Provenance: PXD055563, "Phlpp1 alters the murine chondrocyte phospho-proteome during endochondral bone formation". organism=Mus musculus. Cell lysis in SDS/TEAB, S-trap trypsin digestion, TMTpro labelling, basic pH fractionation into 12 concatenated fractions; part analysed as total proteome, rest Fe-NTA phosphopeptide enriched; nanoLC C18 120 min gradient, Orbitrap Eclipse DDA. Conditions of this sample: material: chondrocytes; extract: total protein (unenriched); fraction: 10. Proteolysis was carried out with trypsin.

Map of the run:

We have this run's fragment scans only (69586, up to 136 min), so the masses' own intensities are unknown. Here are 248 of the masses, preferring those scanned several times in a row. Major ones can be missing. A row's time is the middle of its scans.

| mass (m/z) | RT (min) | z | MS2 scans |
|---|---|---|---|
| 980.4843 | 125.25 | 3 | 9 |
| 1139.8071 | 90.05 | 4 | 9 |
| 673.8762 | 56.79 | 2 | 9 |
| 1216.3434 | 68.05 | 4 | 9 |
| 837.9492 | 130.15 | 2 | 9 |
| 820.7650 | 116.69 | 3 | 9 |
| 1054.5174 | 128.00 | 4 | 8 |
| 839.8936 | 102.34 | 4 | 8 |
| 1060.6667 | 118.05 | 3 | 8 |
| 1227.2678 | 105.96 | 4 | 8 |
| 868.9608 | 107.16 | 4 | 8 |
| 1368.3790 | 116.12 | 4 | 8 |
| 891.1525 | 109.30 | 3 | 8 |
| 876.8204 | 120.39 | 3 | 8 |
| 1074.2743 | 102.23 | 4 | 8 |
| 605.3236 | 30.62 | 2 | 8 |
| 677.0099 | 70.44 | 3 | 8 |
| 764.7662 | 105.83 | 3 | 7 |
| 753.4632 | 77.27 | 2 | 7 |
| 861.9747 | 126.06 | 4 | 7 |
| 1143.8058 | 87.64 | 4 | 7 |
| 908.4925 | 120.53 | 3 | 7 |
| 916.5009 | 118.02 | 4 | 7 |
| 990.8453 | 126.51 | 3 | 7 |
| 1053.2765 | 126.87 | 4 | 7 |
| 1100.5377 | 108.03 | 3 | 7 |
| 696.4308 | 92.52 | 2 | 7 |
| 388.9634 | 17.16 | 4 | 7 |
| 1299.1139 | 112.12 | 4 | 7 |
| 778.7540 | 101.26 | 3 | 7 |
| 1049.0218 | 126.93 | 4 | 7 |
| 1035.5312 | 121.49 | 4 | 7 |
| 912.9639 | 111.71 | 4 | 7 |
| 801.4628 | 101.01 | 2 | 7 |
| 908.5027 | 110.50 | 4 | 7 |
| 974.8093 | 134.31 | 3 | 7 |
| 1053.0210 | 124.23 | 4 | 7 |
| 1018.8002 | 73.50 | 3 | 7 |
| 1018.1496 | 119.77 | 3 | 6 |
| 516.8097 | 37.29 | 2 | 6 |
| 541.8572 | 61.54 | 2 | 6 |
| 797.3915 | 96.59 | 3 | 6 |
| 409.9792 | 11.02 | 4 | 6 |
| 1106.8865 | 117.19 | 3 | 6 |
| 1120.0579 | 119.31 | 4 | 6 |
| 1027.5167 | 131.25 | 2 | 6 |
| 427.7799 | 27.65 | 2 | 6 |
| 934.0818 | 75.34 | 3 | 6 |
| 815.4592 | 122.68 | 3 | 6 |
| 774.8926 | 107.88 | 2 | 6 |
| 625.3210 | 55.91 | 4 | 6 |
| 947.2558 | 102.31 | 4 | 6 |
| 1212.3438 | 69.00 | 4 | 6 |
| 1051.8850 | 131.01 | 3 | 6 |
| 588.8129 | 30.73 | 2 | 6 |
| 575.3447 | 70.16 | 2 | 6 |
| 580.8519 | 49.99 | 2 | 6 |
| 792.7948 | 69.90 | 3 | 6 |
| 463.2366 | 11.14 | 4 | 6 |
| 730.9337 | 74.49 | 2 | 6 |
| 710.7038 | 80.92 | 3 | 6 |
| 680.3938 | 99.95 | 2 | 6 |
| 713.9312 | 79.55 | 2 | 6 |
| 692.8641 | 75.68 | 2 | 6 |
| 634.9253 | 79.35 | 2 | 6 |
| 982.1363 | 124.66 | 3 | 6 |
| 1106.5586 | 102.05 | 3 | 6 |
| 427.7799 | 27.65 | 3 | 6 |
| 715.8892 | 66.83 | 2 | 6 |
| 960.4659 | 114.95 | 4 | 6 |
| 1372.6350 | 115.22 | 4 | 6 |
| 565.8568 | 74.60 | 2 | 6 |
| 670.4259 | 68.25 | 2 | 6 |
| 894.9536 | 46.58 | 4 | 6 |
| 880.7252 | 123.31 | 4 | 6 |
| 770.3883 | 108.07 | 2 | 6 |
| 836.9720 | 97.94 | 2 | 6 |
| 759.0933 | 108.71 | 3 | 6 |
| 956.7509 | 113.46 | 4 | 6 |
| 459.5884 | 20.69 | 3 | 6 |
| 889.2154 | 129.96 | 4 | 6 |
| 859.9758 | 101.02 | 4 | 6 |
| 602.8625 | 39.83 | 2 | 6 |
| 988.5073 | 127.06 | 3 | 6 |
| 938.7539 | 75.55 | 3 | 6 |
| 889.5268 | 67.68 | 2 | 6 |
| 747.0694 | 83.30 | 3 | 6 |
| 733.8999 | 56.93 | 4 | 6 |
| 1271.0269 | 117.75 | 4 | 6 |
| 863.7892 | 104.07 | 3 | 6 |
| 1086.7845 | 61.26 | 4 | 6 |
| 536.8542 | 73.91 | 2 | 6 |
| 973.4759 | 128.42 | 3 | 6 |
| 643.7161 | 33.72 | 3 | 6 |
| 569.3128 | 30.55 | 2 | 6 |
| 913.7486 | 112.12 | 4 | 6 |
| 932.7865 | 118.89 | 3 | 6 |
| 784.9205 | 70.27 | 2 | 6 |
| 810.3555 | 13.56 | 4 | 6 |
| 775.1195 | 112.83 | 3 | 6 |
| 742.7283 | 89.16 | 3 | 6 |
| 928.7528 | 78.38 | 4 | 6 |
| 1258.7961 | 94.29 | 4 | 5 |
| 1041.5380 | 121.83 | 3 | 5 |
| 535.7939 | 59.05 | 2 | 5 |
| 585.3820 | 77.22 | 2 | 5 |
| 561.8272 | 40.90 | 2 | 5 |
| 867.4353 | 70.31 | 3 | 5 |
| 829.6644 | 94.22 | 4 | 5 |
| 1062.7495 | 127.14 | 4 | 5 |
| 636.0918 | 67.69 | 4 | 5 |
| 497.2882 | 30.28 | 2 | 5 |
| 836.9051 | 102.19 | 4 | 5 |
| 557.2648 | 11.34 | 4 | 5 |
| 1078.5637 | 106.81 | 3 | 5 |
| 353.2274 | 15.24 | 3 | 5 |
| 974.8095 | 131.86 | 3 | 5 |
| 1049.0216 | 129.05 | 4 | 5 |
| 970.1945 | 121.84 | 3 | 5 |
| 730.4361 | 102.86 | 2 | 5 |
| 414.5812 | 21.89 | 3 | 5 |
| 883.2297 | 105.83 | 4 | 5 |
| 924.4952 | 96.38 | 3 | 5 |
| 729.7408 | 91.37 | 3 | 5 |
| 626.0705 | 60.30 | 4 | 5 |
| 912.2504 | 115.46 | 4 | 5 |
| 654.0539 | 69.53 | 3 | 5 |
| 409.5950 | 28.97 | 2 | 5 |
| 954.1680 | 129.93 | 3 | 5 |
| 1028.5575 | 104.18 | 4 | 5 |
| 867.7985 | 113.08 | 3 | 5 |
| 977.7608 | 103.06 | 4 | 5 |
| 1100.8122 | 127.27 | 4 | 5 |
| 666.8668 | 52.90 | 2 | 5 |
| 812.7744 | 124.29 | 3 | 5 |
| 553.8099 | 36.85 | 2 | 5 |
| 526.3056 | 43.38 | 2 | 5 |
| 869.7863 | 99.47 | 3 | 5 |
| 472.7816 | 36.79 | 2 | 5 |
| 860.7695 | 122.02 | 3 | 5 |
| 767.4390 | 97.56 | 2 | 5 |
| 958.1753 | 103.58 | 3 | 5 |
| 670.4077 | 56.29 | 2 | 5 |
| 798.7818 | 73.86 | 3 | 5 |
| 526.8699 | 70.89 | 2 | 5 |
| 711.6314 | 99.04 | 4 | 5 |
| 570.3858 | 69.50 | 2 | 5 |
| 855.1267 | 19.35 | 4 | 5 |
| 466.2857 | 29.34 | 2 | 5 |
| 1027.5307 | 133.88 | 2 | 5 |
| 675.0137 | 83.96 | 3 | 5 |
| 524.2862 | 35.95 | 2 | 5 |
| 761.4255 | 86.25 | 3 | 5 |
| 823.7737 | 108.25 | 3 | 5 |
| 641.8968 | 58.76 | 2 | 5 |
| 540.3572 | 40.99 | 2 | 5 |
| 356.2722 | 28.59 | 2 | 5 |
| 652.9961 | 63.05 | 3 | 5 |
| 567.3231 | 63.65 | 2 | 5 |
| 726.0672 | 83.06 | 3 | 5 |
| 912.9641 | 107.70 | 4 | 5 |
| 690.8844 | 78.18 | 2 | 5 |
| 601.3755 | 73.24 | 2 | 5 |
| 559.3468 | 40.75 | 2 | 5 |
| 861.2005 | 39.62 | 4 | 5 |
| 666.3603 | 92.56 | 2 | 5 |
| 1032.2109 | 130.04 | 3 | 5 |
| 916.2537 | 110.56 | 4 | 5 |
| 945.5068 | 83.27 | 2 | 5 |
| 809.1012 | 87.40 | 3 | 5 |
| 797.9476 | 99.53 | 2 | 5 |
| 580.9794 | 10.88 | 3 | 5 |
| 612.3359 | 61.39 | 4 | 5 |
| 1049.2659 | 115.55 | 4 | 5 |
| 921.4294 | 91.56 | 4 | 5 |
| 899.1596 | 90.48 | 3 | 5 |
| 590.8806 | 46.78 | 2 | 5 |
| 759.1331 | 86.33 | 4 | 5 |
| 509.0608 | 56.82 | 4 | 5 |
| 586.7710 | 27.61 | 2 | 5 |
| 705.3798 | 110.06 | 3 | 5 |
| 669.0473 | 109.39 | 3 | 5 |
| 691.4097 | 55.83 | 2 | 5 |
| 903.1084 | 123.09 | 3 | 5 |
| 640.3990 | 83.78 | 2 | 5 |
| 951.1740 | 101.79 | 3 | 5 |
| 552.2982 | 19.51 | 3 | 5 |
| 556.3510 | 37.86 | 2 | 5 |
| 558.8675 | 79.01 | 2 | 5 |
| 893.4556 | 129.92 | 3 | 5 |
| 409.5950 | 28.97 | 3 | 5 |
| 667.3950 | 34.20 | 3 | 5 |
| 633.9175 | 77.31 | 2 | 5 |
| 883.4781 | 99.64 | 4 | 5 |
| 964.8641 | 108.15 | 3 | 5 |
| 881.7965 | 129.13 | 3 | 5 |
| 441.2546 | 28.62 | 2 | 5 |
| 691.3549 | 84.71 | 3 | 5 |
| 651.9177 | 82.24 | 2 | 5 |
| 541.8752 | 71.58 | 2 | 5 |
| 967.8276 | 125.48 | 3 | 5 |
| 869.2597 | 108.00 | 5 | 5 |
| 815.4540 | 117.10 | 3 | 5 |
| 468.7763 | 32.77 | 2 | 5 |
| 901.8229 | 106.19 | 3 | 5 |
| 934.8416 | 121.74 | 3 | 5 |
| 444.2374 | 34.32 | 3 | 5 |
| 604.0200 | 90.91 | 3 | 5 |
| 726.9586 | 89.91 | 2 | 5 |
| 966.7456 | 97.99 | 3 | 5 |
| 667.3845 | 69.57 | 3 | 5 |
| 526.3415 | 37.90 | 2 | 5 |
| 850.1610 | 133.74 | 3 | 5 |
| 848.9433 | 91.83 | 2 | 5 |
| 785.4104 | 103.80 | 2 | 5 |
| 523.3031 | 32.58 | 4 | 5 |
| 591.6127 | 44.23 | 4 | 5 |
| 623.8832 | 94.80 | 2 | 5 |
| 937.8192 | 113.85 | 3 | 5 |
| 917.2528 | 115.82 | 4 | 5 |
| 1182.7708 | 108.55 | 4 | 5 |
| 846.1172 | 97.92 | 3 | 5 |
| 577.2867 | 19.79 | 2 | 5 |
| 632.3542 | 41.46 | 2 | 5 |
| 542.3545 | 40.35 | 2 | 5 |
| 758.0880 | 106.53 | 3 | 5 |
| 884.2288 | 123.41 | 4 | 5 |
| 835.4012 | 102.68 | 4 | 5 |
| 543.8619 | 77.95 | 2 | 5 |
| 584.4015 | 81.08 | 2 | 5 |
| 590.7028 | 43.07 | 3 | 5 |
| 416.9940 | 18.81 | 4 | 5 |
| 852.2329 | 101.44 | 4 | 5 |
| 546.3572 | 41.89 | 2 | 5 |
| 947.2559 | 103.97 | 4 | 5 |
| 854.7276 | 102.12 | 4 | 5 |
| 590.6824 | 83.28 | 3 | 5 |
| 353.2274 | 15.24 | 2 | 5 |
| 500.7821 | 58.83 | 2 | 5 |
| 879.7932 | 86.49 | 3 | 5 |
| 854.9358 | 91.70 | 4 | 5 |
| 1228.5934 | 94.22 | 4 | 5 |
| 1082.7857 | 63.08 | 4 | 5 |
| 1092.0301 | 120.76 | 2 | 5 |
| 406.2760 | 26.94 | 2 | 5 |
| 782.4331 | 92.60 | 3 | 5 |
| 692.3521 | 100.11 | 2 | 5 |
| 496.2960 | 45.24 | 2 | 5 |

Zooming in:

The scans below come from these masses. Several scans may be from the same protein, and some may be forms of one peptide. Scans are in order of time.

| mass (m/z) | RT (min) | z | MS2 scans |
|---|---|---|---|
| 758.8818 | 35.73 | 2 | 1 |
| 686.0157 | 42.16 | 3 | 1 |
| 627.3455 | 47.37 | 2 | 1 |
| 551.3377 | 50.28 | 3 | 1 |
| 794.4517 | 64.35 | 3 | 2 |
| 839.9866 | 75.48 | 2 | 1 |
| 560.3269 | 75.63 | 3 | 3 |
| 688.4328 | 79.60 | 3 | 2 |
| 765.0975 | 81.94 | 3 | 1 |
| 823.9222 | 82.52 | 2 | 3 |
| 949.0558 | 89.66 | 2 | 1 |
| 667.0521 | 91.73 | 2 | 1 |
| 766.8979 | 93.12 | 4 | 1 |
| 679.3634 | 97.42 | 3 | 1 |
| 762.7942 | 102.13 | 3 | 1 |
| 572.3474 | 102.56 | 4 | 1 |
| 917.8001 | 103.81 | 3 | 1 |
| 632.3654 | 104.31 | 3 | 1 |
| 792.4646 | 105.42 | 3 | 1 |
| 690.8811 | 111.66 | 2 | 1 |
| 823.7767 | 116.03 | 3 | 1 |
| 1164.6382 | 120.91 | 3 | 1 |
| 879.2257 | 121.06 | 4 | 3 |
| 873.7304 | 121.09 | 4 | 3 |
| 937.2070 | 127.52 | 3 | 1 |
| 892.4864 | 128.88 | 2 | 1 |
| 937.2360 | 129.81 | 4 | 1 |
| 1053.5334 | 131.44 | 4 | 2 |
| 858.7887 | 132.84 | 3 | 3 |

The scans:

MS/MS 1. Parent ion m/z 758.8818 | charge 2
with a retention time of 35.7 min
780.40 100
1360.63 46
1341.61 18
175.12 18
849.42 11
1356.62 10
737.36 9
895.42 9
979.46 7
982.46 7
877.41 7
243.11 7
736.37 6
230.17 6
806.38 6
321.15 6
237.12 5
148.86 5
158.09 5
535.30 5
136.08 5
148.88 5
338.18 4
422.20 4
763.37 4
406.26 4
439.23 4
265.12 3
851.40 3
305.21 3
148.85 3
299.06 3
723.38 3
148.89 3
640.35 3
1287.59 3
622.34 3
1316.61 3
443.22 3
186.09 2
Best candidate: (+304.21)-TESN(+0.98)GGQVTYR - secure
Source protein: Upstream stimulatory factor 2 (Usf2, Q64705)
Marked peaks: Y immonium at 136.08, y1-NH3 at 158.09, y1 at 175.12, int(GQ) at 186.09, int(TY-CO) at 237.12, int(GGQ) at 243.11, int(TY) at 265.12, whole tag at 305.21, y2-NH3 at 321.15, y2 at 338.18, b1 at 406.26, y3-NH3 at 422.20, y3 at 439.23, b2 at 535.30, b3 at 622.34, y6 at 723.38, b4 at 737.36, y7-NH3 at 763.37, y7 at 780.40, b6 at 851.40, y8-H2O at 877.41, y8 at 895.42, b7 at 979.46, y9 at 982.46

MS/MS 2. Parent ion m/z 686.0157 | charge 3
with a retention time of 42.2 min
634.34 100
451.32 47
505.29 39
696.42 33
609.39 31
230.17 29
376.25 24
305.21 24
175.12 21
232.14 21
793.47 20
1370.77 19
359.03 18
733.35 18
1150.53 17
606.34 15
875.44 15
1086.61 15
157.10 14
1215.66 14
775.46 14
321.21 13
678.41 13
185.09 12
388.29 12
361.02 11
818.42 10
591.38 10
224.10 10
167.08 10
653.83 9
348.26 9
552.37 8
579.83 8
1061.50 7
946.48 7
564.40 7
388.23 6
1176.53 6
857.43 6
Best candidate: (+304.21)-AEEPSGADDSPSGTK(+304.21) - secure
Source protein: Zinc finger CCCH domain-containing protein 11A (Zc3h11a, Q6NZF1)
Marked peaks: int(PS-CO) at 157.10, int(PS-H2O) at 167.08, int(PS) at 185.09, whole tag at 305.21, a1 at 348.26, b1 at 376.25, y5-H2O²⁺ at 388.23, y1 at 451.32, b2 at 505.29, y2 at 552.37, y3-H2O at 591.38, a3 at 606.34, y3 at 609.39, b3 at 634.34, y4-H2O at 678.41, y4 at 696.42, y5-H2O at 775.46, y5 at 793.47, b5 at 818.42, b6-H2O at 857.43, b6 at 875.44, b7 at 946.48, b8 at 1061.50, b9 at 1176.53

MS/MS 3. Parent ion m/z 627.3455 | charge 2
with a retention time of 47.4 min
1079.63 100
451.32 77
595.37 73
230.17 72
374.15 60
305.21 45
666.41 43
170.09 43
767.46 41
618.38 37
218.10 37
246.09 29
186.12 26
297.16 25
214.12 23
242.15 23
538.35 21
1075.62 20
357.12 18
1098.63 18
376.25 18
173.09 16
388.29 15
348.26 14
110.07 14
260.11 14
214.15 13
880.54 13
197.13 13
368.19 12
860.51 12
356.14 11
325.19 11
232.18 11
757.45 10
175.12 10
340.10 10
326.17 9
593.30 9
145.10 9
Best candidate: NMQLTAGSK(+304.21) - secure
Source protein: Pre-mRNA-splicing factor SPF27 (Bcas2, Q9D287)
Marked peaks: a2 at 218.10, b2 at 246.09, whole tag at 305.21, b3-H2O at 356.14, b3-NH3 at 357.12, b3 at 374.15, y1 at 451.32, y2 at 538.35, y3 at 595.37, y4 at 666.41, y5 at 767.46, y6 at 880.54

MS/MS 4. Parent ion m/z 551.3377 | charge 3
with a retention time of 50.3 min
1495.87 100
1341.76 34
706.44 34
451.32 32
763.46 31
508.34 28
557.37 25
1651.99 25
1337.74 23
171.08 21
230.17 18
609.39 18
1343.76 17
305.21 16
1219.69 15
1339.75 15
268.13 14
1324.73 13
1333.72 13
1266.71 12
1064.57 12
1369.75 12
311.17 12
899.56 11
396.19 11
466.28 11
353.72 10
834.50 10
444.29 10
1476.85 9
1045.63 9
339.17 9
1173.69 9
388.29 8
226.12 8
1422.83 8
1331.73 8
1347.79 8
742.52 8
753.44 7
Best candidate: (+304.21)-RLPVESSQK(+304.21) - probable
Source protein: Zinc finger CCCH domain-containing protein 11A (Zc3h11a, Q6NZF1)
Marked peaks: whole tag at 305.21, y1 at 451.32, b2-NH3 at 557.37, y4 at 753.44, b5 at 899.56, y8-H2O at 1173.69, prec at 1651.99

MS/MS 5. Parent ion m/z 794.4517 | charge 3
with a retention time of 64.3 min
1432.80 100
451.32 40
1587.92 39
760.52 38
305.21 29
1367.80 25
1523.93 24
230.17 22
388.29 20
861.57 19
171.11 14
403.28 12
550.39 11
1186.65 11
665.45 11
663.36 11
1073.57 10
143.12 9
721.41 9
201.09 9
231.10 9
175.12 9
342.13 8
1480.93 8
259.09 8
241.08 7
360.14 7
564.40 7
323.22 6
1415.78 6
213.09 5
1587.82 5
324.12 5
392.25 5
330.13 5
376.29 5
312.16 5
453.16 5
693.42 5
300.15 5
Best candidate: VAEETEEISSNK(+304.21)PLVK(+304.21) - probable
Source protein: Craniofacial development protein 1 (Cfdp1, O88271)
Marked peaks: a2 at 143.12, b2 at 171.11, b3 at 300.15, whole tag at 305.21, int(AEE) at 330.13, int(EET-H2O) at 342.13, int(EET) at 360.14, y1 at 451.32, y2 at 550.39, int(SSNK(+304.21)) at 721.41, y4 at 760.52, y8 at 1480.93

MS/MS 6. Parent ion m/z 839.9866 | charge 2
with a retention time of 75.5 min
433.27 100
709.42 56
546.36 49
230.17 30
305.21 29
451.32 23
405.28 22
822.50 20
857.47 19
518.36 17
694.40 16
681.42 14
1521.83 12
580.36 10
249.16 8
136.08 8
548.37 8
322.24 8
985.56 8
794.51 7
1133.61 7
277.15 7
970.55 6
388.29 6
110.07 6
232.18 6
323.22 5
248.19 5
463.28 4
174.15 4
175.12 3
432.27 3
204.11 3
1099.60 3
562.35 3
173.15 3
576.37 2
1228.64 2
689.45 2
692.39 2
Best candidate: (+304.21)-QIYIYNEK(+304.21) - secure
Source protein: Nuclear pore complex protein Nup93 (Nup93, Q8BJ71)
Marked peaks: Y immonium at 136.08, int(IY-CO) at 249.16, int(IY) at 277.15, whole tag at 305.21, a1 at 405.28, b1 at 433.27, y1 at 451.32, a2 at 518.36, b2 at 546.36, y2-H2O at 562.35, y2 at 580.36, a3 at 681.42, b3-NH3 at 692.39, y3 at 694.40, b3 at 709.42, a4 at 794.51, b4 at 822.50, y4 at 857.47, y5 at 970.55, b5 at 985.56, b6 at 1099.60, y6 at 1133.61, b7 at 1228.64

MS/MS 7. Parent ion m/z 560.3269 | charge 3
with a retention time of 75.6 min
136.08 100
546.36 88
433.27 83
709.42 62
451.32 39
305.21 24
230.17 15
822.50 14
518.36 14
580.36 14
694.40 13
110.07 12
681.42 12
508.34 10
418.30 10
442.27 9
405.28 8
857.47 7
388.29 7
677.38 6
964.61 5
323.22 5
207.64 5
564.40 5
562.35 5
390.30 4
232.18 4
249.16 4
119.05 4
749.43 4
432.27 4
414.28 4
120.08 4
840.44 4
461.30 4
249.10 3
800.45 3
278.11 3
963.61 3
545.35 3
Same neutral mass as scan 6, in a different charge state and at about the same time. Shared peaks include that scan's b1, b2, b3, b4, y1, y2, y3 and y4.
Best candidate: (+304.21)-QIYIYNEK(+304.21) - secure
Source protein: Nuclear pore complex protein Nup93 (Nup93, Q8BJ71)
Marked peaks: Y immonium at 136.08, int(YN) at 278.11, whole tag at 305.21, a1 at 405.28, b1 at 433.27, y1 at 451.32, a2 at 518.36, b2 at 546.36, y2-H2O at 562.35, y2 at 580.36, y3-NH3 at 677.38, a3 at 681.42, y3 at 694.40, b3 at 709.42, b4 at 822.50, y4-NH3 at 840.44, y4 at 857.47

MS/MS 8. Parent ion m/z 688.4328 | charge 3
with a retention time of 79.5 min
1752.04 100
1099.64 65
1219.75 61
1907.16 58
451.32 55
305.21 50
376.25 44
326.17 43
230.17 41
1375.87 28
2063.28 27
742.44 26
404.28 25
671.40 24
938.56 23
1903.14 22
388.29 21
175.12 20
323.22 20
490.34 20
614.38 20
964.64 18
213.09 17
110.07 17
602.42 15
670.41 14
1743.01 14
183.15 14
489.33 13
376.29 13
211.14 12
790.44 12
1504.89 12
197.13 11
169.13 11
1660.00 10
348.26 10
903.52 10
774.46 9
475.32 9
Best candidate: (+304.21)-VAGK(+304.21)PVLTAVSGVTR - probable
Source protein: Zinc finger CCCH domain-containing protein 11A (Zc3h11a, Q6NZF1)
Marked peaks: y1 at 175.12, whole tag at 305.21, a1 at 376.29, b1 at 404.28, b2 at 475.32, y8 at 790.44, y9 at 903.52, b4 at 964.64, y11 at 1099.64, y14 at 1660.00, prec at 2063.28

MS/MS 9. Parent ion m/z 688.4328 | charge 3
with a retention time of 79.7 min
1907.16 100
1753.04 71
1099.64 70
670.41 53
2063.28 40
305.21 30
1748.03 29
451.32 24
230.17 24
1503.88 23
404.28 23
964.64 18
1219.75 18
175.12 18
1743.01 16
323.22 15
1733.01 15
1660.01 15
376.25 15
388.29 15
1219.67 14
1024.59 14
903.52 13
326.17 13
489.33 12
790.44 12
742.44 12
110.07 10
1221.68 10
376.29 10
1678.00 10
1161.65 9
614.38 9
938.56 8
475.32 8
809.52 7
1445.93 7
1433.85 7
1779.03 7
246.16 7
The same precursor as scan 8 and at about the same time. Shared peaks include that scan's b1, b2, b4, y1, y8, y9, y11 and y14.
Best candidate: (+304.21)-VAGK(+304.21)PVLTAVSGVTR - secure
Source protein: Zinc finger CCCH domain-containing protein 11A (Zc3h11a, Q6NZF1)
Marked peaks: y1 at 175.12, whole tag at 305.21, a1 at 376.29, b1 at 404.28, b2 at 475.32, y8 at 790.44, y9 at 903.52, b4 at 964.64, y11 at 1099.64, b9 at 1445.93, y14 at 1660.01, prec at 2063.28

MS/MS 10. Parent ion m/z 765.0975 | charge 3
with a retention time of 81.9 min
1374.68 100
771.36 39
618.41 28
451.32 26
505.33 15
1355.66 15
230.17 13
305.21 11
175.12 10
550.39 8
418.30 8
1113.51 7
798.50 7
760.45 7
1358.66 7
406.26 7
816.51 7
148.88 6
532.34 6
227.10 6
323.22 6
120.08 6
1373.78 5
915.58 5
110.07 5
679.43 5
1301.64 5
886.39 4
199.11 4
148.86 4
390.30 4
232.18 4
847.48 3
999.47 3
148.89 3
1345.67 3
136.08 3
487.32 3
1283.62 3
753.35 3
Best candidate: (+304.21)-TVLPTVPESQEEEVK(+304.21) - secure
Source protein: Zinc finger CCCH domain-containing protein 11A (Zc3h11a, Q6NZF1)
Marked peaks: whole tag at 305.21, b1 at 406.26, y1 at 451.32, b2-H2O at 487.32, b2 at 505.33, y2 at 550.39, b3 at 618.41, y3 at 679.43, b5-H2O at 798.50, b5 at 816.51, b6 at 915.58
Probably co-isolated: (+304.21)-LNLDSFSSTSR (2+, m/z 765.91): y1 at 175.12, b2 at 532.34, b4 at 760.45, y7 at 771.36, b5 at 847.48, y8 at 886.39, y9 at 999.47, y10 at 1113.51

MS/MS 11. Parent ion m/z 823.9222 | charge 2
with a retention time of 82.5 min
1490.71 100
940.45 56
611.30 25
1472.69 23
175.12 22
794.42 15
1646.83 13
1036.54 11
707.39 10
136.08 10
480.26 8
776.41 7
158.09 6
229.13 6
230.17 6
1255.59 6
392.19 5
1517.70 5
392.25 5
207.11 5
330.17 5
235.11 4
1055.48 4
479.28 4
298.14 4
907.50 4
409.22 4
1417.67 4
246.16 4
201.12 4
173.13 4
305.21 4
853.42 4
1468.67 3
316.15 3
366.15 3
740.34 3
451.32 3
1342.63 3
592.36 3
Best candidate: (+304.21)-SSLDSIEMAYAR - secure
Source protein: Nuclear pore complex protein Nup93 (Nup93, Q8BJ71)
Marked peaks: Y immonium at 136.08, y1-NH3 at 158.09, int(SL-CO) at 173.13, y1 at 175.12, int(SL) at 201.12, int(AY-CO) at 207.11, y2-NH3 at 229.13, int(AY) at 235.11, y2 at 246.16, int(SLD-H2O) at 298.14, whole tag at 305.21, int(SLD) at 316.15, int(SIE) at 330.17, int(MAY) at 366.15, y3-NH3 at 392.19, b1 at 392.25, y3 at 409.22, b2 at 479.28, y4 at 480.26, b3 at 592.36, y5 at 611.30, b4 at 707.39, y6 at 740.34, b5-H2O at 776.41, b5 at 794.42, y7 at 853.42, b6 at 907.50, y8 at 940.45, b7 at 1036.54, y9 at 1055.48, y11 at 1255.59, prec at 1646.83

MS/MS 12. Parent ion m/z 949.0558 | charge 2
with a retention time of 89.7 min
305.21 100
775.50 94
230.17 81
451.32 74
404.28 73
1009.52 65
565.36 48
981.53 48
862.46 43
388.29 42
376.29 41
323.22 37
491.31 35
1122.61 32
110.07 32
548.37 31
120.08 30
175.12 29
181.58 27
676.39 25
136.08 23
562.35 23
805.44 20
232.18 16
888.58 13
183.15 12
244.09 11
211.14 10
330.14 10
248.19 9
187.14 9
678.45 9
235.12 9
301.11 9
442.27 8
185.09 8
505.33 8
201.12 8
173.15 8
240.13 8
Best candidate: (+304.21)-VSANEGFIPINK(+304.21) - secure
Source protein: Heparan-alpha-glucosaminide N-acetyltransferase (Hgsnat, Q3UDW8)
Marked peaks: F immonium at 120.08, int(IP-CO) at 183.15, int(IP) at 211.14, int(NE) at 244.09, int(NEG) at 301.11, whole tag at 305.21, a1 at 376.29, b1 at 404.28, y1 at 451.32, b2 at 491.31, b3 at 562.35, y2 at 565.36, b4 at 676.39, y3 at 678.45, y4 at 775.50, b5 at 805.44, b6 at 862.46, y5 at 888.58, a7 at 981.53, b7 at 1009.52, b8 at 1122.61

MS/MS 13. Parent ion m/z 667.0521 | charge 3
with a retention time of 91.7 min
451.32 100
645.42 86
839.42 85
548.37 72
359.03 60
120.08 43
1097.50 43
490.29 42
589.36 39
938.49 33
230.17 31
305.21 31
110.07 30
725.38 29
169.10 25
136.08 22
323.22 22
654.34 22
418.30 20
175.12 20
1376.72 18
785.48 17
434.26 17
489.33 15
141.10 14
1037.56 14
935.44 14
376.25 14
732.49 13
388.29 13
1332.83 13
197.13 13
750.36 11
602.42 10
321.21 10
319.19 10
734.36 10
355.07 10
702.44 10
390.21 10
Best candidate: (+304.21)-EYGANVVPAFPPK(+304.21) selected as M+2 - secure
Source protein: Sorting nexin-17 (Snx17, Q8BVL3)
Marked peaks: F immonium at 120.08, Y immonium at 136.08, int(PA-CO) at 141.10, int(PA) at 169.10, int(VP) at 197.13, whole tag at 305.21, b1 at 434.26, y1 at 451.32, y2 at 548.37, y3 at 645.42, b3 at 654.34, b4 at 725.38, b5 at 839.42, b6 at 938.49, b7 at 1037.56

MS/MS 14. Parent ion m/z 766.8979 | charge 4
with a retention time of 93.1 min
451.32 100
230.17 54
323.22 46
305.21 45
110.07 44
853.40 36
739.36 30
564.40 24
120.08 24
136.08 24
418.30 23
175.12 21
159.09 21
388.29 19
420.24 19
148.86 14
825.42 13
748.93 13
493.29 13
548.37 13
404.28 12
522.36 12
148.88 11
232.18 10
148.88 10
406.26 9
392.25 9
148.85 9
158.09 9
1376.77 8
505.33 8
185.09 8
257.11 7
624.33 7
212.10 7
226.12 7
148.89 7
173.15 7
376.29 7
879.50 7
Best candidate: (+304.21)-STMDNPTTTQYANLM(+15.99)HNFILK(+304.21) - probable
Source protein: Dynein light chain roadblock-type 1 (Dynlrb1, P62627)
Marked peaks: H immonium at 110.07, F immonium at 120.08, Y immonium at 136.08, int(NP) at 212.10, whole tag at 305.21, b1 at 392.25, y1 at 451.32, b2 at 493.29, y2 at 564.40, b3 at 624.33, b4 at 739.36, b5 at 853.40

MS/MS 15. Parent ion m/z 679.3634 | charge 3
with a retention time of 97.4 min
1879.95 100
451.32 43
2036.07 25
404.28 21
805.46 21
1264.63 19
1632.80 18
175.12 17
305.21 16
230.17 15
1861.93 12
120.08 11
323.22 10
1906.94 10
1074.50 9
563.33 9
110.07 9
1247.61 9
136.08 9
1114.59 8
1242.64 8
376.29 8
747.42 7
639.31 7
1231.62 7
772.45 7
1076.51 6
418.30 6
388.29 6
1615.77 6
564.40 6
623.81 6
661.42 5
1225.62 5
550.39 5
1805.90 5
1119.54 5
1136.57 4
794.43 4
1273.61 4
Best candidate: (+304.21)-VPVGDQPPDIEFQIR with a sodium ion in place of a proton (+21.982 Da) (unlocalised) - uncertain
Source protein: Dynamin-1 (Dnm1, P39053), if the peptide is right
Marked peaks: F immonium at 120.08, y1 at 175.12, whole tag at 305.21, a1 at 376.29, b1 at 404.28, y4 at 563.33, b5 at 794.43, y6 at 805.46, y9 at 1114.59, y10-NH3 at 1225.62, b9 at 1231.62, y10 at 1242.64, y14-NH3 at 1615.77, y14 at 1632.80, prec at 2036.07

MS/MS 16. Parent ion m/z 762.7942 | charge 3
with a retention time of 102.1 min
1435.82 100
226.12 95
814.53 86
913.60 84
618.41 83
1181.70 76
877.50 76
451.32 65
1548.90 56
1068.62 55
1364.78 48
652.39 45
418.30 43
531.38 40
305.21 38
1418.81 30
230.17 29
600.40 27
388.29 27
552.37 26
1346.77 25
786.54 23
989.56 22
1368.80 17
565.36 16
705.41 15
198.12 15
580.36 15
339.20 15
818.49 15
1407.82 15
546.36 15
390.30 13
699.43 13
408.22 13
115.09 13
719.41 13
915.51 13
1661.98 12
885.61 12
Best candidate: (+304.21)-LLSPVVPQISAPQSNK(+304.21) - secure
Source protein: Nuclear pore complex protein Nup93 (Nup93, Q8BJ71)
Marked peaks: int(PQ-CO) at 198.12, int(PQ) at 226.12, whole tag at 305.21, int(PQI) at 339.20, a1 at 390.30, b1 at 418.30, y1 at 451.32, b2 at 531.38, y2 at 565.36, b3-H2O at 600.40, b3 at 618.41, y3 at 652.39, a5 at 786.54, b5 at 814.53, y5 at 877.50, a6 at 885.61, b6 at 913.60
Probably co-isolated: (+304.21)-K(+304.21)ESDLPSAILQTSGVSEFTK(+304.21) (4+, m/z 763.19): y2 at 552.37, y3 at 699.43, y5 at 915.51, b4 at 1068.62, b5 at 1181.70

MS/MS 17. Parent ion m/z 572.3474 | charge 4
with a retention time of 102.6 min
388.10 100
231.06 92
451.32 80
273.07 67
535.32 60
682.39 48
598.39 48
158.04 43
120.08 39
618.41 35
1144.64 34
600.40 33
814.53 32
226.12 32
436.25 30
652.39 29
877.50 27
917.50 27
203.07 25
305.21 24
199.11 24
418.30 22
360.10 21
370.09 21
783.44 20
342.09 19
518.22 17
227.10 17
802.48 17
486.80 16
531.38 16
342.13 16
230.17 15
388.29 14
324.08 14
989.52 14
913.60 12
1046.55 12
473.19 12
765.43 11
The same neutral mass as scan 16, at another charge and at about the same time. The peaks in common include scan 16's b1, b2, b3, b5, b6, y1, y3 and y5.
Best candidate: (+304.21)-LLSPVVPQISAPQSNK(+304.21) - secure
Source protein: Nuclear pore complex protein Nup93 (Nup93, Q8BJ71)
Marked peaks: whole tag at 305.21, b1 at 418.30, y1 at 451.32, b2 at 531.38, b3-H2O at 600.40, b3 at 618.41, y3 at 652.39, b5 at 814.53, y5 at 877.50, b6 at 913.60

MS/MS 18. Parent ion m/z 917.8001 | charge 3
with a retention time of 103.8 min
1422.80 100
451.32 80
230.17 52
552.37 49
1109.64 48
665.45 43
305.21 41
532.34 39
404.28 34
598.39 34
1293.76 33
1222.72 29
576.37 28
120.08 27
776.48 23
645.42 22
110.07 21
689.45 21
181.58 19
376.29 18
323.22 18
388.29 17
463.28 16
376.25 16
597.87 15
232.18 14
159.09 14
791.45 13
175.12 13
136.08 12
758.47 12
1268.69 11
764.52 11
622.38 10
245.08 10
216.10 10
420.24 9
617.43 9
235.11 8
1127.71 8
Best candidate: (+304.21)-ASLLSFQDEEEENEEVFK(+304.21) - probable
Source protein: PAX3- and PAX7-binding protein 1 (Paxbp1, P58501)
Marked peaks: F immonium at 120.08, whole tag at 305.21, b1 at 376.25, y1 at 451.32, b2 at 463.28, b3 at 576.37, y2 at 598.39, b4 at 689.45, b5-H2O at 758.47, b5 at 776.48

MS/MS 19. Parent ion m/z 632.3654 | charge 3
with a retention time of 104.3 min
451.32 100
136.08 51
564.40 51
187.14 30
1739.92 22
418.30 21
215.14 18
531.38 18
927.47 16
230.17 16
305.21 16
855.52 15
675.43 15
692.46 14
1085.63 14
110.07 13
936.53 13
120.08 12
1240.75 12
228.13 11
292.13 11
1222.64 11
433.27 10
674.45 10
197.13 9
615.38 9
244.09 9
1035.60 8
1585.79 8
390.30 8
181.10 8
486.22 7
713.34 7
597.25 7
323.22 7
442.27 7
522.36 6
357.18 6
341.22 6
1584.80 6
Best candidate: TIVQLENEIYQIK(+304.21) - secure
Source protein: Pre-mRNA-splicing factor SPF27 (Bcas2, Q9D287)
Marked peaks: Y immonium at 136.08, a2 at 187.14, b2-H2O at 197.13, b2 at 215.14, int(VQ) at 228.13, int(EN) at 244.09, int(YQ) at 292.13, whole tag at 305.21, int(IVQ) at 341.22, int(LEN) at 357.18, b4 at 442.27, y1 at 451.32, int(LENE) at 486.22, y2 at 564.40, y3-H2O at 674.45, y3-NH3 at 675.43, y3 at 692.46, y4 at 855.52, b8 at 927.47

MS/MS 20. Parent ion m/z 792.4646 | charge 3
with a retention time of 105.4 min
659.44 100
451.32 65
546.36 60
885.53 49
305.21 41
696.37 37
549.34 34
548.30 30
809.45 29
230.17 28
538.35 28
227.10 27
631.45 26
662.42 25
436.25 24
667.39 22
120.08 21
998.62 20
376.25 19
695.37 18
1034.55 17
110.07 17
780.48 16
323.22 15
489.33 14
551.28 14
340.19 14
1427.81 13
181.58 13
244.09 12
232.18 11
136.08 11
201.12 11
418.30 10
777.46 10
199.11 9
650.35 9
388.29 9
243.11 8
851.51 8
Best candidate: (+304.21)-ALGIPELVNQGQALESK(+304.21) - secure
Source protein: Nuclear receptor coactivator 3 (Ncoa3, O09000)
Marked peaks: int(PE-CO) at 199.11, int(PE) at 227.10, int(NQ) at 243.11, whole tag at 305.21, int(IPE) at 340.19, b1 at 376.25, y1 at 451.32, b2 at 489.33, y2 at 538.35, b3 at 546.36, a4 at 631.45, b4 at 659.44, y3 at 667.39, y4 at 780.48, y5 at 851.51, b6 at 885.53, b7 at 998.62

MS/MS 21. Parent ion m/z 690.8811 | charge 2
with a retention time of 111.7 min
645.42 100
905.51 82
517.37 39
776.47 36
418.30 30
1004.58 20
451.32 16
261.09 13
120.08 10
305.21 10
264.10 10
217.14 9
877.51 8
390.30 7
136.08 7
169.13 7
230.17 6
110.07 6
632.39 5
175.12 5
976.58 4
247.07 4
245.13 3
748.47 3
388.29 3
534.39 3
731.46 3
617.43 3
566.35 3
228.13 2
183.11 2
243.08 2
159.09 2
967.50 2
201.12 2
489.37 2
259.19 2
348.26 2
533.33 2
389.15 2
Best candidate: (+304.21)-LVQMEVLMN - secure
Source protein: Nuclear pore complex protein Nup93 (Nup93, Q8BJ71)
Marked peaks: int(LM-CO) at 217.14, int(VQ) at 228.13, int(ME-H2O) at 243.08, int(LM) at 245.13, y2-NH3 at 247.07, int(ME) at 261.09, y2 at 264.10, whole tag at 305.21, int(QME) at 389.15, a1 at 390.30, b1 at 418.30, a2 at 489.37, b2 at 517.37, a3 at 617.43, b3 at 645.42, a4 at 748.47, b4 at 776.47, a5 at 877.51, b5 at 905.51, a6 at 976.58, b6 at 1004.58

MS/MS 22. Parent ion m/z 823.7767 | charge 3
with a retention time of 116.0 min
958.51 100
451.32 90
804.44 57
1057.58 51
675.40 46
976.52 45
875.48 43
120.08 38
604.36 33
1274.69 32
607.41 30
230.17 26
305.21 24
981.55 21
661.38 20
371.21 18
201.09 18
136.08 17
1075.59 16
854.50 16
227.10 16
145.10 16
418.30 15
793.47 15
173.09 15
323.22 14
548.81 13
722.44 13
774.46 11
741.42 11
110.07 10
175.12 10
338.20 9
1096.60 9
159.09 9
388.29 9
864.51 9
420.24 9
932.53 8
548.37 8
Best candidate: (+304.21)-DALAEATVQAAEMAADGVK(+304.21) - secure
Source protein: Intermembrane lipid transfer protein VPS13A (Vps13a, Q5H8C4)
Marked peaks: int(AT-CO) at 145.10, int(AT) at 173.09, int(AE) at 201.09, whole tag at 305.21, b1 at 420.24, y1 at 451.32, b3 at 604.36, y3 at 607.41, b4 at 675.40, y4 at 722.44, y5 at 793.47, b5 at 804.44, y6 at 864.51, b6 at 875.48, b7-H2O at 958.51, b7 at 976.52, b8-H2O at 1057.58, b8 at 1075.59, b10 at 1274.69

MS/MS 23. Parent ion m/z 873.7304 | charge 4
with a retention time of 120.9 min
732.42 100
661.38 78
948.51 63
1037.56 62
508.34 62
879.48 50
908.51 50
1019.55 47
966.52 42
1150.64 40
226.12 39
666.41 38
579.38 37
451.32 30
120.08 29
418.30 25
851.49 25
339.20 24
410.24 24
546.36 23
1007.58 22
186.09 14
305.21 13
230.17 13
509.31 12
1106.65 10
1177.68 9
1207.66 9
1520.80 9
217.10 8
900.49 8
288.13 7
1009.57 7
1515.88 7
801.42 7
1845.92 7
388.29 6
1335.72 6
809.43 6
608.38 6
Best candidate: (+304.21)-LQDAFSAIGQNADLDLPQIAVVGGQSAGK(+304.21) - secure
Source protein: Dynamin-1 (Dnm1, P39053)
Marked peaks: F immonium at 120.08, int(GQ) at 186.09, int(PQ) at 226.12, whole tag at 305.21, int(LPQ) at 339.20, int(PQIA) at 410.24, b1 at 418.30, y1 at 451.32, y2 at 508.34, int(PQIAV) at 509.31, b2 at 546.36, y3 at 579.38, int(PQIAVV) at 608.38, b3 at 661.38, y4 at 666.41, b4 at 732.42, y6 at 851.49, b5 at 879.48, y7 at 908.51, b6-H2O at 948.51, b6 at 966.52, y8 at 1007.58, a7 at 1009.57, b7-H2O at 1019.55, b7 at 1037.56, y9 at 1106.65, b8 at 1150.64, y10 at 1177.68, b9 at 1207.66, b10 at 1335.72, y13 at 1515.88, b12 at 1520.80, b15-H2O at 1845.92

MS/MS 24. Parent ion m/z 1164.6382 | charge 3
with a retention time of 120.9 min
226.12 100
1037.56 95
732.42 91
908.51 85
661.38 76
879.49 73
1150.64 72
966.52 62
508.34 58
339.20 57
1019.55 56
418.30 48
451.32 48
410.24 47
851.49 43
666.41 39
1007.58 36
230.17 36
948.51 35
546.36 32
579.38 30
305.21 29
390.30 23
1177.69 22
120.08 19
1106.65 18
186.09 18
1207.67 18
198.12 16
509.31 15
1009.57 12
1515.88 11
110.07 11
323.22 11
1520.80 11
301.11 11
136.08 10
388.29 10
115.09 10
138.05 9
Same neutral mass as scan 23, at another charge and at about the same time. Shared peaks include scan 23's y3, y4, y6, y7, y8, y9, y10 and y13.
Best candidate: (+304.21)-LQDAFSAIGQNADLDLPQIAVVGGQSAGK(+304.21) - secure
Source protein: Dynamin-1 (Dnm1, P39053)
Marked peaks: F immonium at 120.08, int(GQ) at 186.09, int(PQ-CO) at 198.12, int(PQ) at 226.12, int(NAD) at 301.11, whole tag at 305.21, int(LPQ) at 339.20, a1 at 390.30, int(PQIA) at 410.24, b1 at 418.30, y1 at 451.32, y2 at 508.34, int(PQIAV) at 509.31, b2 at 546.36, y3 at 579.38, b3 at 661.38, y4 at 666.41, b4 at 732.42, y6 at 851.49, b5 at 879.49, y7 at 908.51, b6-H2O at 948.51, b6 at 966.52, y8 at 1007.58, a7 at 1009.57, b7-H2O at 1019.55, b7 at 1037.56, y9 at 1106.65, b8 at 1150.64, y10 at 1177.69, b9 at 1207.67, y13 at 1515.88, b12 at 1520.80

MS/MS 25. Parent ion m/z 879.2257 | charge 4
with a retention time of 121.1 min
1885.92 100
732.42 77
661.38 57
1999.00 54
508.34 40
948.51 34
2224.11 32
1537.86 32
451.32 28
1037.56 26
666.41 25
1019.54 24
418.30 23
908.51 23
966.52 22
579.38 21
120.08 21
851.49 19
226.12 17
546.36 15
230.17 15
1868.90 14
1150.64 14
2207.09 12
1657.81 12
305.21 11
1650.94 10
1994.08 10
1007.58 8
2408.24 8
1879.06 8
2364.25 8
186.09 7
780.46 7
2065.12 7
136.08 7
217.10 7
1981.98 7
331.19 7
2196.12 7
Compared with scan 24, the neutral mass is about 21.98 Da heavier. Recurring here: scan 24's b8, y1, y2, y3, y4, y6, y7 and y8.
Best candidate: (+304.21)-LQDAFSAIGQNADLDLPQIAVVGGQSAGK(+304.21) with a sodium ion in place of a proton (+21.982 Da); the site is not settled - probable
Source protein: Dynamin-1 (Dnm1, P39053)
Marked peaks: F immonium at 120.08, int(GQ) at 186.09, int(PQ) at 226.12, whole tag at 305.21, b1 at 418.30, y1 at 451.32, y2 at 508.34, b2 at 546.36, y3 at 579.38, b3 at 661.38, y4 at 666.41, b4 at 732.42, y6 at 851.49, y7 at 908.51, b6-H2O at 948.51, b6 at 966.52, y8 at 1007.58, b7-H2O at 1019.54, b7 at 1037.56, b8 at 1150.64, b13 at 1657.81, b15-NH3 at 1868.90, b15 at 1885.92, b16-NH3 at 1981.98, y17 at 1994.08, b16 at 1999.00, y18 at 2065.12, a18 at 2196.12, b18-NH3 at 2207.09, b18 at 2224.11, y21 at 2364.25, b20 at 2408.24

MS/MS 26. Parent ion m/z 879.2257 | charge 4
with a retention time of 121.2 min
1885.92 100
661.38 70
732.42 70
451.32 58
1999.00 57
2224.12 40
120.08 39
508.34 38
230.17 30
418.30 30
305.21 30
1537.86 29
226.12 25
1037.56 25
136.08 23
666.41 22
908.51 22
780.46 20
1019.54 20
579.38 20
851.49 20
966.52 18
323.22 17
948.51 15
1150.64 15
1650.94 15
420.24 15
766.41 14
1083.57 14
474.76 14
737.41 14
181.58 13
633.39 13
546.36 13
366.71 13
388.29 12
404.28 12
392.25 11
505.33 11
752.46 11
The same precursor as scan 25 and at about the same time. Shared peaks include that scan's b16, b18, y1, y2, y3, y4, y6 and y7.
Best candidate: (+304.21)-LQDAFSAIGQNADLDLPQIAVVGGQSAGK(+304.21) with a sodium ion in place of a proton (+21.982 Da) (unlocalised) - probable
Source protein: Dynamin-1 (Dnm1, P39053)
Marked peaks: F immonium at 120.08, int(PQ) at 226.12, whole tag at 305.21, b1 at 418.30, y1 at 451.32, y2 at 508.34, b2 at 546.36, y3 at 579.38, a3 at 633.39, b3 at 661.38, y4 at 666.41, b4 at 732.42, y6 at 851.49, y7 at 908.51, b6-H2O at 948.51, b6 at 966.52, b7-H2O at 1019.54, b7 at 1037.56, b8 at 1150.64, b15 at 1885.92, b16 at 1999.00, b18 at 2224.12

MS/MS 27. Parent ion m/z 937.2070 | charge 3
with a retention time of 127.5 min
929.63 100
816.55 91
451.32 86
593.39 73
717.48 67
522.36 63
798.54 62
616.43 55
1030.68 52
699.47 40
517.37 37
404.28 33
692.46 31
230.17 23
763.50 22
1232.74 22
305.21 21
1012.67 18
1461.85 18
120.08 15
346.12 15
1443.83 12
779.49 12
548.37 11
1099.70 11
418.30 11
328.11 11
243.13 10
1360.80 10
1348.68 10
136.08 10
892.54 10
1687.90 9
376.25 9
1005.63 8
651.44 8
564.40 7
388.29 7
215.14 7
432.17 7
Best candidate: (+304.21)-VLVTVLTSDQTEDVLEAVAAK(+304.21) - secure
Source protein: Sorting nexin-17 (Snx17, Q8BVL3)
Marked peaks: int(LT) at 215.14, int(LE) at 243.13, whole tag at 305.21, int(TED-H2O) at 328.11, int(TED) at 346.12, b1 at 404.28, int(TSDQ) at 432.17, y1 at 451.32, b2 at 517.37, y2 at 522.36, y3 at 593.39, b3 at 616.43, y4 at 692.46, b4-H2O at 699.47, b4 at 717.48, y5 at 763.50, b5-H2O at 798.54, b5 at 816.55, y6 at 892.54, b6 at 929.63, y7 at 1005.63, b7-H2O at 1012.67, b7 at 1030.68, b8-H2O at 1099.70, b9 at 1232.74, b10 at 1360.80, b11-H2O at 1443.83, b11 at 1461.85, b13-H2O at 1687.90

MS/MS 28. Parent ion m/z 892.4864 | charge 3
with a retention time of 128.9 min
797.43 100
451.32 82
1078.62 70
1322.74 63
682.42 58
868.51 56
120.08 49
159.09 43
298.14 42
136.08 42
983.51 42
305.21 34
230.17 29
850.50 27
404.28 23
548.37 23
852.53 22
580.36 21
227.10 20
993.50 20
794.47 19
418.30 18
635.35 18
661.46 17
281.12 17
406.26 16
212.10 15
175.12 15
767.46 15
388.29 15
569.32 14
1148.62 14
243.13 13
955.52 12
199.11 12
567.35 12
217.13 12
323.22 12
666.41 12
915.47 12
Best candidate: (+304.21)-TYLDWLEQPFPEAVPSLRPL - probable
Source protein: Membrane-bound acylglycerophosphatidylinositol O-acyltransferase MBOAT7 (Mboat7, Q8CHK3)
Marked peaks: F immonium at 120.08, Y immonium at 136.08, W immonium at 159.09, int(PE-CO) at 199.11, int(PE) at 227.10, int(LE) at 243.13, whole tag at 305.21, b1 at 406.26, b2 at 569.32, b4 at 797.43, y8 at 852.53, a5 at 955.52, b5 at 983.51, y10 at 1078.62, y12 at 1322.74

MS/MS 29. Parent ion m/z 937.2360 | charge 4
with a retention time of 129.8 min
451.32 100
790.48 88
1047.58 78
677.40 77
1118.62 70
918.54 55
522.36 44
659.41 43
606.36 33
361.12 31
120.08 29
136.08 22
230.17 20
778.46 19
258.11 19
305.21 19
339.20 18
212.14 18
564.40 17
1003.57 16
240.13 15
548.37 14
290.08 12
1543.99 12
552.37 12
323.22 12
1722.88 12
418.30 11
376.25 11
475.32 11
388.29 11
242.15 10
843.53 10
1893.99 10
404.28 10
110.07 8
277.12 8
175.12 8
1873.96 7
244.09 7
Best candidate: (+304.21)-AVMALQEAC(+57.02)EAYLVGLFEDTNLC(+57.02)AIHAK(+304.21) - secure
Source protein: Histone H3.1 (H3c1, P68433)
Marked peaks: H immonium at 110.07, F immonium at 120.08, Y immonium at 136.08, int(LQ) at 242.15, int(QE) at 258.11, int(FE) at 277.12, int(C(+57.02)E) at 290.08, whole tag at 305.21, int(EAC(+57.02)) at 361.12, b1 at 376.25, y1 at 451.32, b2 at 475.32, y2 at 522.36, b3 at 606.36, y3 at 659.41, b4 at 677.40, b5 at 790.48, y5 at 843.53, b6 at 918.54, y6 at 1003.57, b7 at 1047.58, b8 at 1118.62, y12 at 1722.88

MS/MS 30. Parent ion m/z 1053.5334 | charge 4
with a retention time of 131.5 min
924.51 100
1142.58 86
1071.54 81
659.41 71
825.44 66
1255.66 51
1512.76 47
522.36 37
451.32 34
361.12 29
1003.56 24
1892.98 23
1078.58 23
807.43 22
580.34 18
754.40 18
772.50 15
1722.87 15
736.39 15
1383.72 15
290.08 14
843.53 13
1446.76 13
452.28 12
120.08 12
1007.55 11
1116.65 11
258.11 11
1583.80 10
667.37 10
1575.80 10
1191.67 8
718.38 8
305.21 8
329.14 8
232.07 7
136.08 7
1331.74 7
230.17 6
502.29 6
Against scan 29, this peptide measures about 465.19 Da heavier. Recurring here: scan 29's y1, y2, y3, y5, y6 and y12. Shifted by that mass: scan 29's b3 to 1071.54 (b7 here), b4 to 1142.58 (b8 here), b5 to 1255.66 (b9 here), b6 to 1383.72 (b10 here), b7 to 1512.76 (b11 here).
Best candidate: (+304.21)-FQSSAVM(+15.99)ALQEAC(+57.02)EAYLVGLFEDTNLC(+57.02)AIHAK(+304.21) - secure
Source protein: Histone H3.1 (H3c1, P68433)
Marked peaks: F immonium at 120.08, Y immonium at 136.08, int(AC(+57.02)) at 232.07, int(QE) at 258.11, int(C(+57.02)E) at 290.08, whole tag at 305.21, int(QEA) at 329.14, int(EAC(+57.02)) at 361.12, y1 at 451.32, b1 at 452.28, y6²⁺ at 502.29, y2 at 522.36, b2 at 580.34, y3 at 659.41, b3 at 667.37, b4-H2O at 736.39, b4 at 754.40, y4 at 772.50, b5-H2O at 807.43, b5 at 825.44, y5 at 843.53, b6 at 924.51, y6 at 1003.56, b7-CH4SO at 1007.55, b7 at 1071.54, b8-CH4SO at 1078.58, y7 at 1116.65, b8 at 1142.58, b9-CH4SO at 1191.67, b9 at 1255.66, y9 at 1331.74, b10 at 1383.72, y10 at 1446.76, b11 at 1512.76, y11 at 1575.80, b12 at 1583.80, y12 at 1722.87, y14 at 1892.98

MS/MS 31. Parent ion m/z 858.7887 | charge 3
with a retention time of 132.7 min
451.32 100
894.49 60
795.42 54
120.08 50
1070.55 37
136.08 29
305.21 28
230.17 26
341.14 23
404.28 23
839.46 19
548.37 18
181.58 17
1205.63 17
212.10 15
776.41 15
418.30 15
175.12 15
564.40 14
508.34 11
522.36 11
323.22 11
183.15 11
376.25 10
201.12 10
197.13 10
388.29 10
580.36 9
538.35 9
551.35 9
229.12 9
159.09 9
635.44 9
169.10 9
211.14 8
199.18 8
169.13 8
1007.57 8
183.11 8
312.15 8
Best candidate: (+304.21)-VFEDVLESFYSIDC(+57.02)IK(+304.21) selected as M+2 - secure
Source protein: PAX3- and PAX7-binding protein 1 (Paxbp1, P58501)
Marked peaks: F immonium at 120.08, Y immonium at 136.08, int(SI-H2O) at 183.11, int(SI) at 201.12, int(ID) at 229.12, whole tag at 305.21, b1 at 404.28, y1 at 451.32, b2 at 551.35, y2 at 564.40, b4 at 795.42, y4 at 839.46, b5 at 894.49, b6 at 1007.57, b8-H2O at 1205.63

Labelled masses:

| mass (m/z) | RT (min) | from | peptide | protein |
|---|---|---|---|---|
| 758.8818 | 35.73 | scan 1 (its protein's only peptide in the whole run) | (+304.21)-TESN(+0.98)GGQVTYR | Usf2 (rests on one peptide) |
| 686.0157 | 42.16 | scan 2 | (+304.21)-AEEPSGADDSPSGTK(+304.21) | Zc3h11a |
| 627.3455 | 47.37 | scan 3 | NMQLTAGSK(+304.21) | Bcas2 |
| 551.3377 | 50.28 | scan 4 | (+304.21)-RLPVESSQK(+304.21) | Zc3h11a |
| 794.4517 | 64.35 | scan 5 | VAEETEEISSNK(+304.21)PLVK(+304.21) | Cfdp1 |
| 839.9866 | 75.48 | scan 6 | (+304.21)-QIYIYNEK(+304.21) | Nup93 |
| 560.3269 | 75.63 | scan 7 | (+304.21)-QIYIYNEK(+304.21) | Nup93 |
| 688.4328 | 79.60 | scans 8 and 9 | (+304.21)-VAGK(+304.21)PVLTAVSGVTR | Zc3h11a |
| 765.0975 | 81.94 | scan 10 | (+304.21)-TVLPTVPESQEEEVK(+304.21) | Zc3h11a |
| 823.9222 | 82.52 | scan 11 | (+304.21)-SSLDSIEMAYAR | Nup93 |
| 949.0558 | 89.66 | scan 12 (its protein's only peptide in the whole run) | (+304.21)-VSANEGFIPINK(+304.21) | Hgsnat (rests on one peptide) |
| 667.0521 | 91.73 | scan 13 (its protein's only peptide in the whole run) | (+304.21)-EYGANVVPAFPPK(+304.21) selected as M+2 | Snx17 (rests on one peptide) |
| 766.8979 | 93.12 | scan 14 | (+304.21)-STMDNPTTTQYANLM(+15.99)HNFILK(+304.21) | Dynlrb1 |
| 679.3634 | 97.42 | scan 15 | (+304.21)-VPVGDQPPDIEFQIR with a sodium ion in place of a proton (+21.982 Da); the site is not settled (only a guess) | Dnm1, if the peptide is right |
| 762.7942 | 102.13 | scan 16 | (+304.21)-LLSPVVPQISAPQSNK(+304.21) | Nup93 |
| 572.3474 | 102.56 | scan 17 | (+304.21)-LLSPVVPQISAPQSNK(+304.21) | Nup93 |
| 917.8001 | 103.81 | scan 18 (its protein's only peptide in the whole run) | (+304.21)-ASLLSFQDEEEENEEVFK(+304.21) | Paxbp1 (rests on one peptide) |
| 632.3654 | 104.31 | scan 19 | TIVQLENEIYQIK(+304.21) | Bcas2 |
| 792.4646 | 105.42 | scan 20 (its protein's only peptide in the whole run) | (+304.21)-ALGIPELVNQGQALESK(+304.21) | Ncoa3 (rests on one peptide) |
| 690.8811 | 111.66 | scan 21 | (+304.21)-LVQMEVLMN | Nup93 |
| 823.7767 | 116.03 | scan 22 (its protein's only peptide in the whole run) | (+304.21)-DALAEATVQAAEMAADGVK(+304.21) | Vps13a (rests on one peptide) |
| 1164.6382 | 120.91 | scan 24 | (+304.21)-LQDAFSAIGQNADLDLPQIAVVGGQSAGK(+304.21) | Dnm1 |
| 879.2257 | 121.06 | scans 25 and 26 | (+304.21)-LQDAFSAIGQNADLDLPQIAVVGGQSAGK(+304.21) with a sodium ion in place of a proton (+21.982 Da); the site is not settled | Dnm1 |
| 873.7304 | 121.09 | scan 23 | (+304.21)-LQDAFSAIGQNADLDLPQIAVVGGQSAGK(+304.21) | Dnm1 |
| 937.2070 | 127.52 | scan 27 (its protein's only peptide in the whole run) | (+304.21)-VLVTVLTSDQTEDVLEAVAAK(+304.21) | Snx17 (rests on one peptide) |
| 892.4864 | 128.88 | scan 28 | (+304.21)-TYLDWLEQPFPEAVPSLRPL | Mboat7 |
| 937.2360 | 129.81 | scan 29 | (+304.21)-AVMALQEAC(+57.02)EAYLVGLFEDTNLC(+57.02)AIHAK(+304.21) | H3c1 |
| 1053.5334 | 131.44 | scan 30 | (+304.21)-FQSSAVM(+15.99)ALQEAC(+57.02)EAYLVGLFEDTNLC(+57.02)AIHAK(+304.21) | H3c1 |
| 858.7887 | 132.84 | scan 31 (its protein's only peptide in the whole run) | (+304.21)-VFEDVLESFYSIDC(+57.02)IK(+304.21) selected as M+2 | Paxbp1 (rests on one peptide) |

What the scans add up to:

- Scans 2, 4, 8, 9 and 10: 4 peptides of Zinc finger CCCH domain-containing protein 11A (Zc3h11a, Q6NZF1). These scans cover residues 100-114, 358-372, 574-588 and 593-601 of its 792 residues.
- Scans 3 and 19: 2 peptides of Pre-mRNA-splicing factor SPF27 (Bcas2, Q9D287). These scans cover residues 169-177 and 198-210 of its 225 residues.
- Scans 6, 7, 11, 16, 17 and 21: 4 peptides of Nuclear pore complex protein Nup93 (Nup93, Q8BJ71). These scans cover residues 176-195, 645-660 and 811-819 of its 819 residues.
- Scans 13 and 27: 2 peptides of Sorting nexin-17 (Snx17, Q8BVL3). These scans cover residues 50-62 and 129-149 of its 470 residues.
- Scans 18 and 31: 2 peptides of PAX3- and PAX7-binding protein 1 (Paxbp1, P58501). These scans cover residues 106-123 and 586-601 of its 919 residues.
- Scans 29 and 30: 2 peptides of Histone H3.1 (H3c1, P68433). These scans cover residues 85-116 of its 136 residues.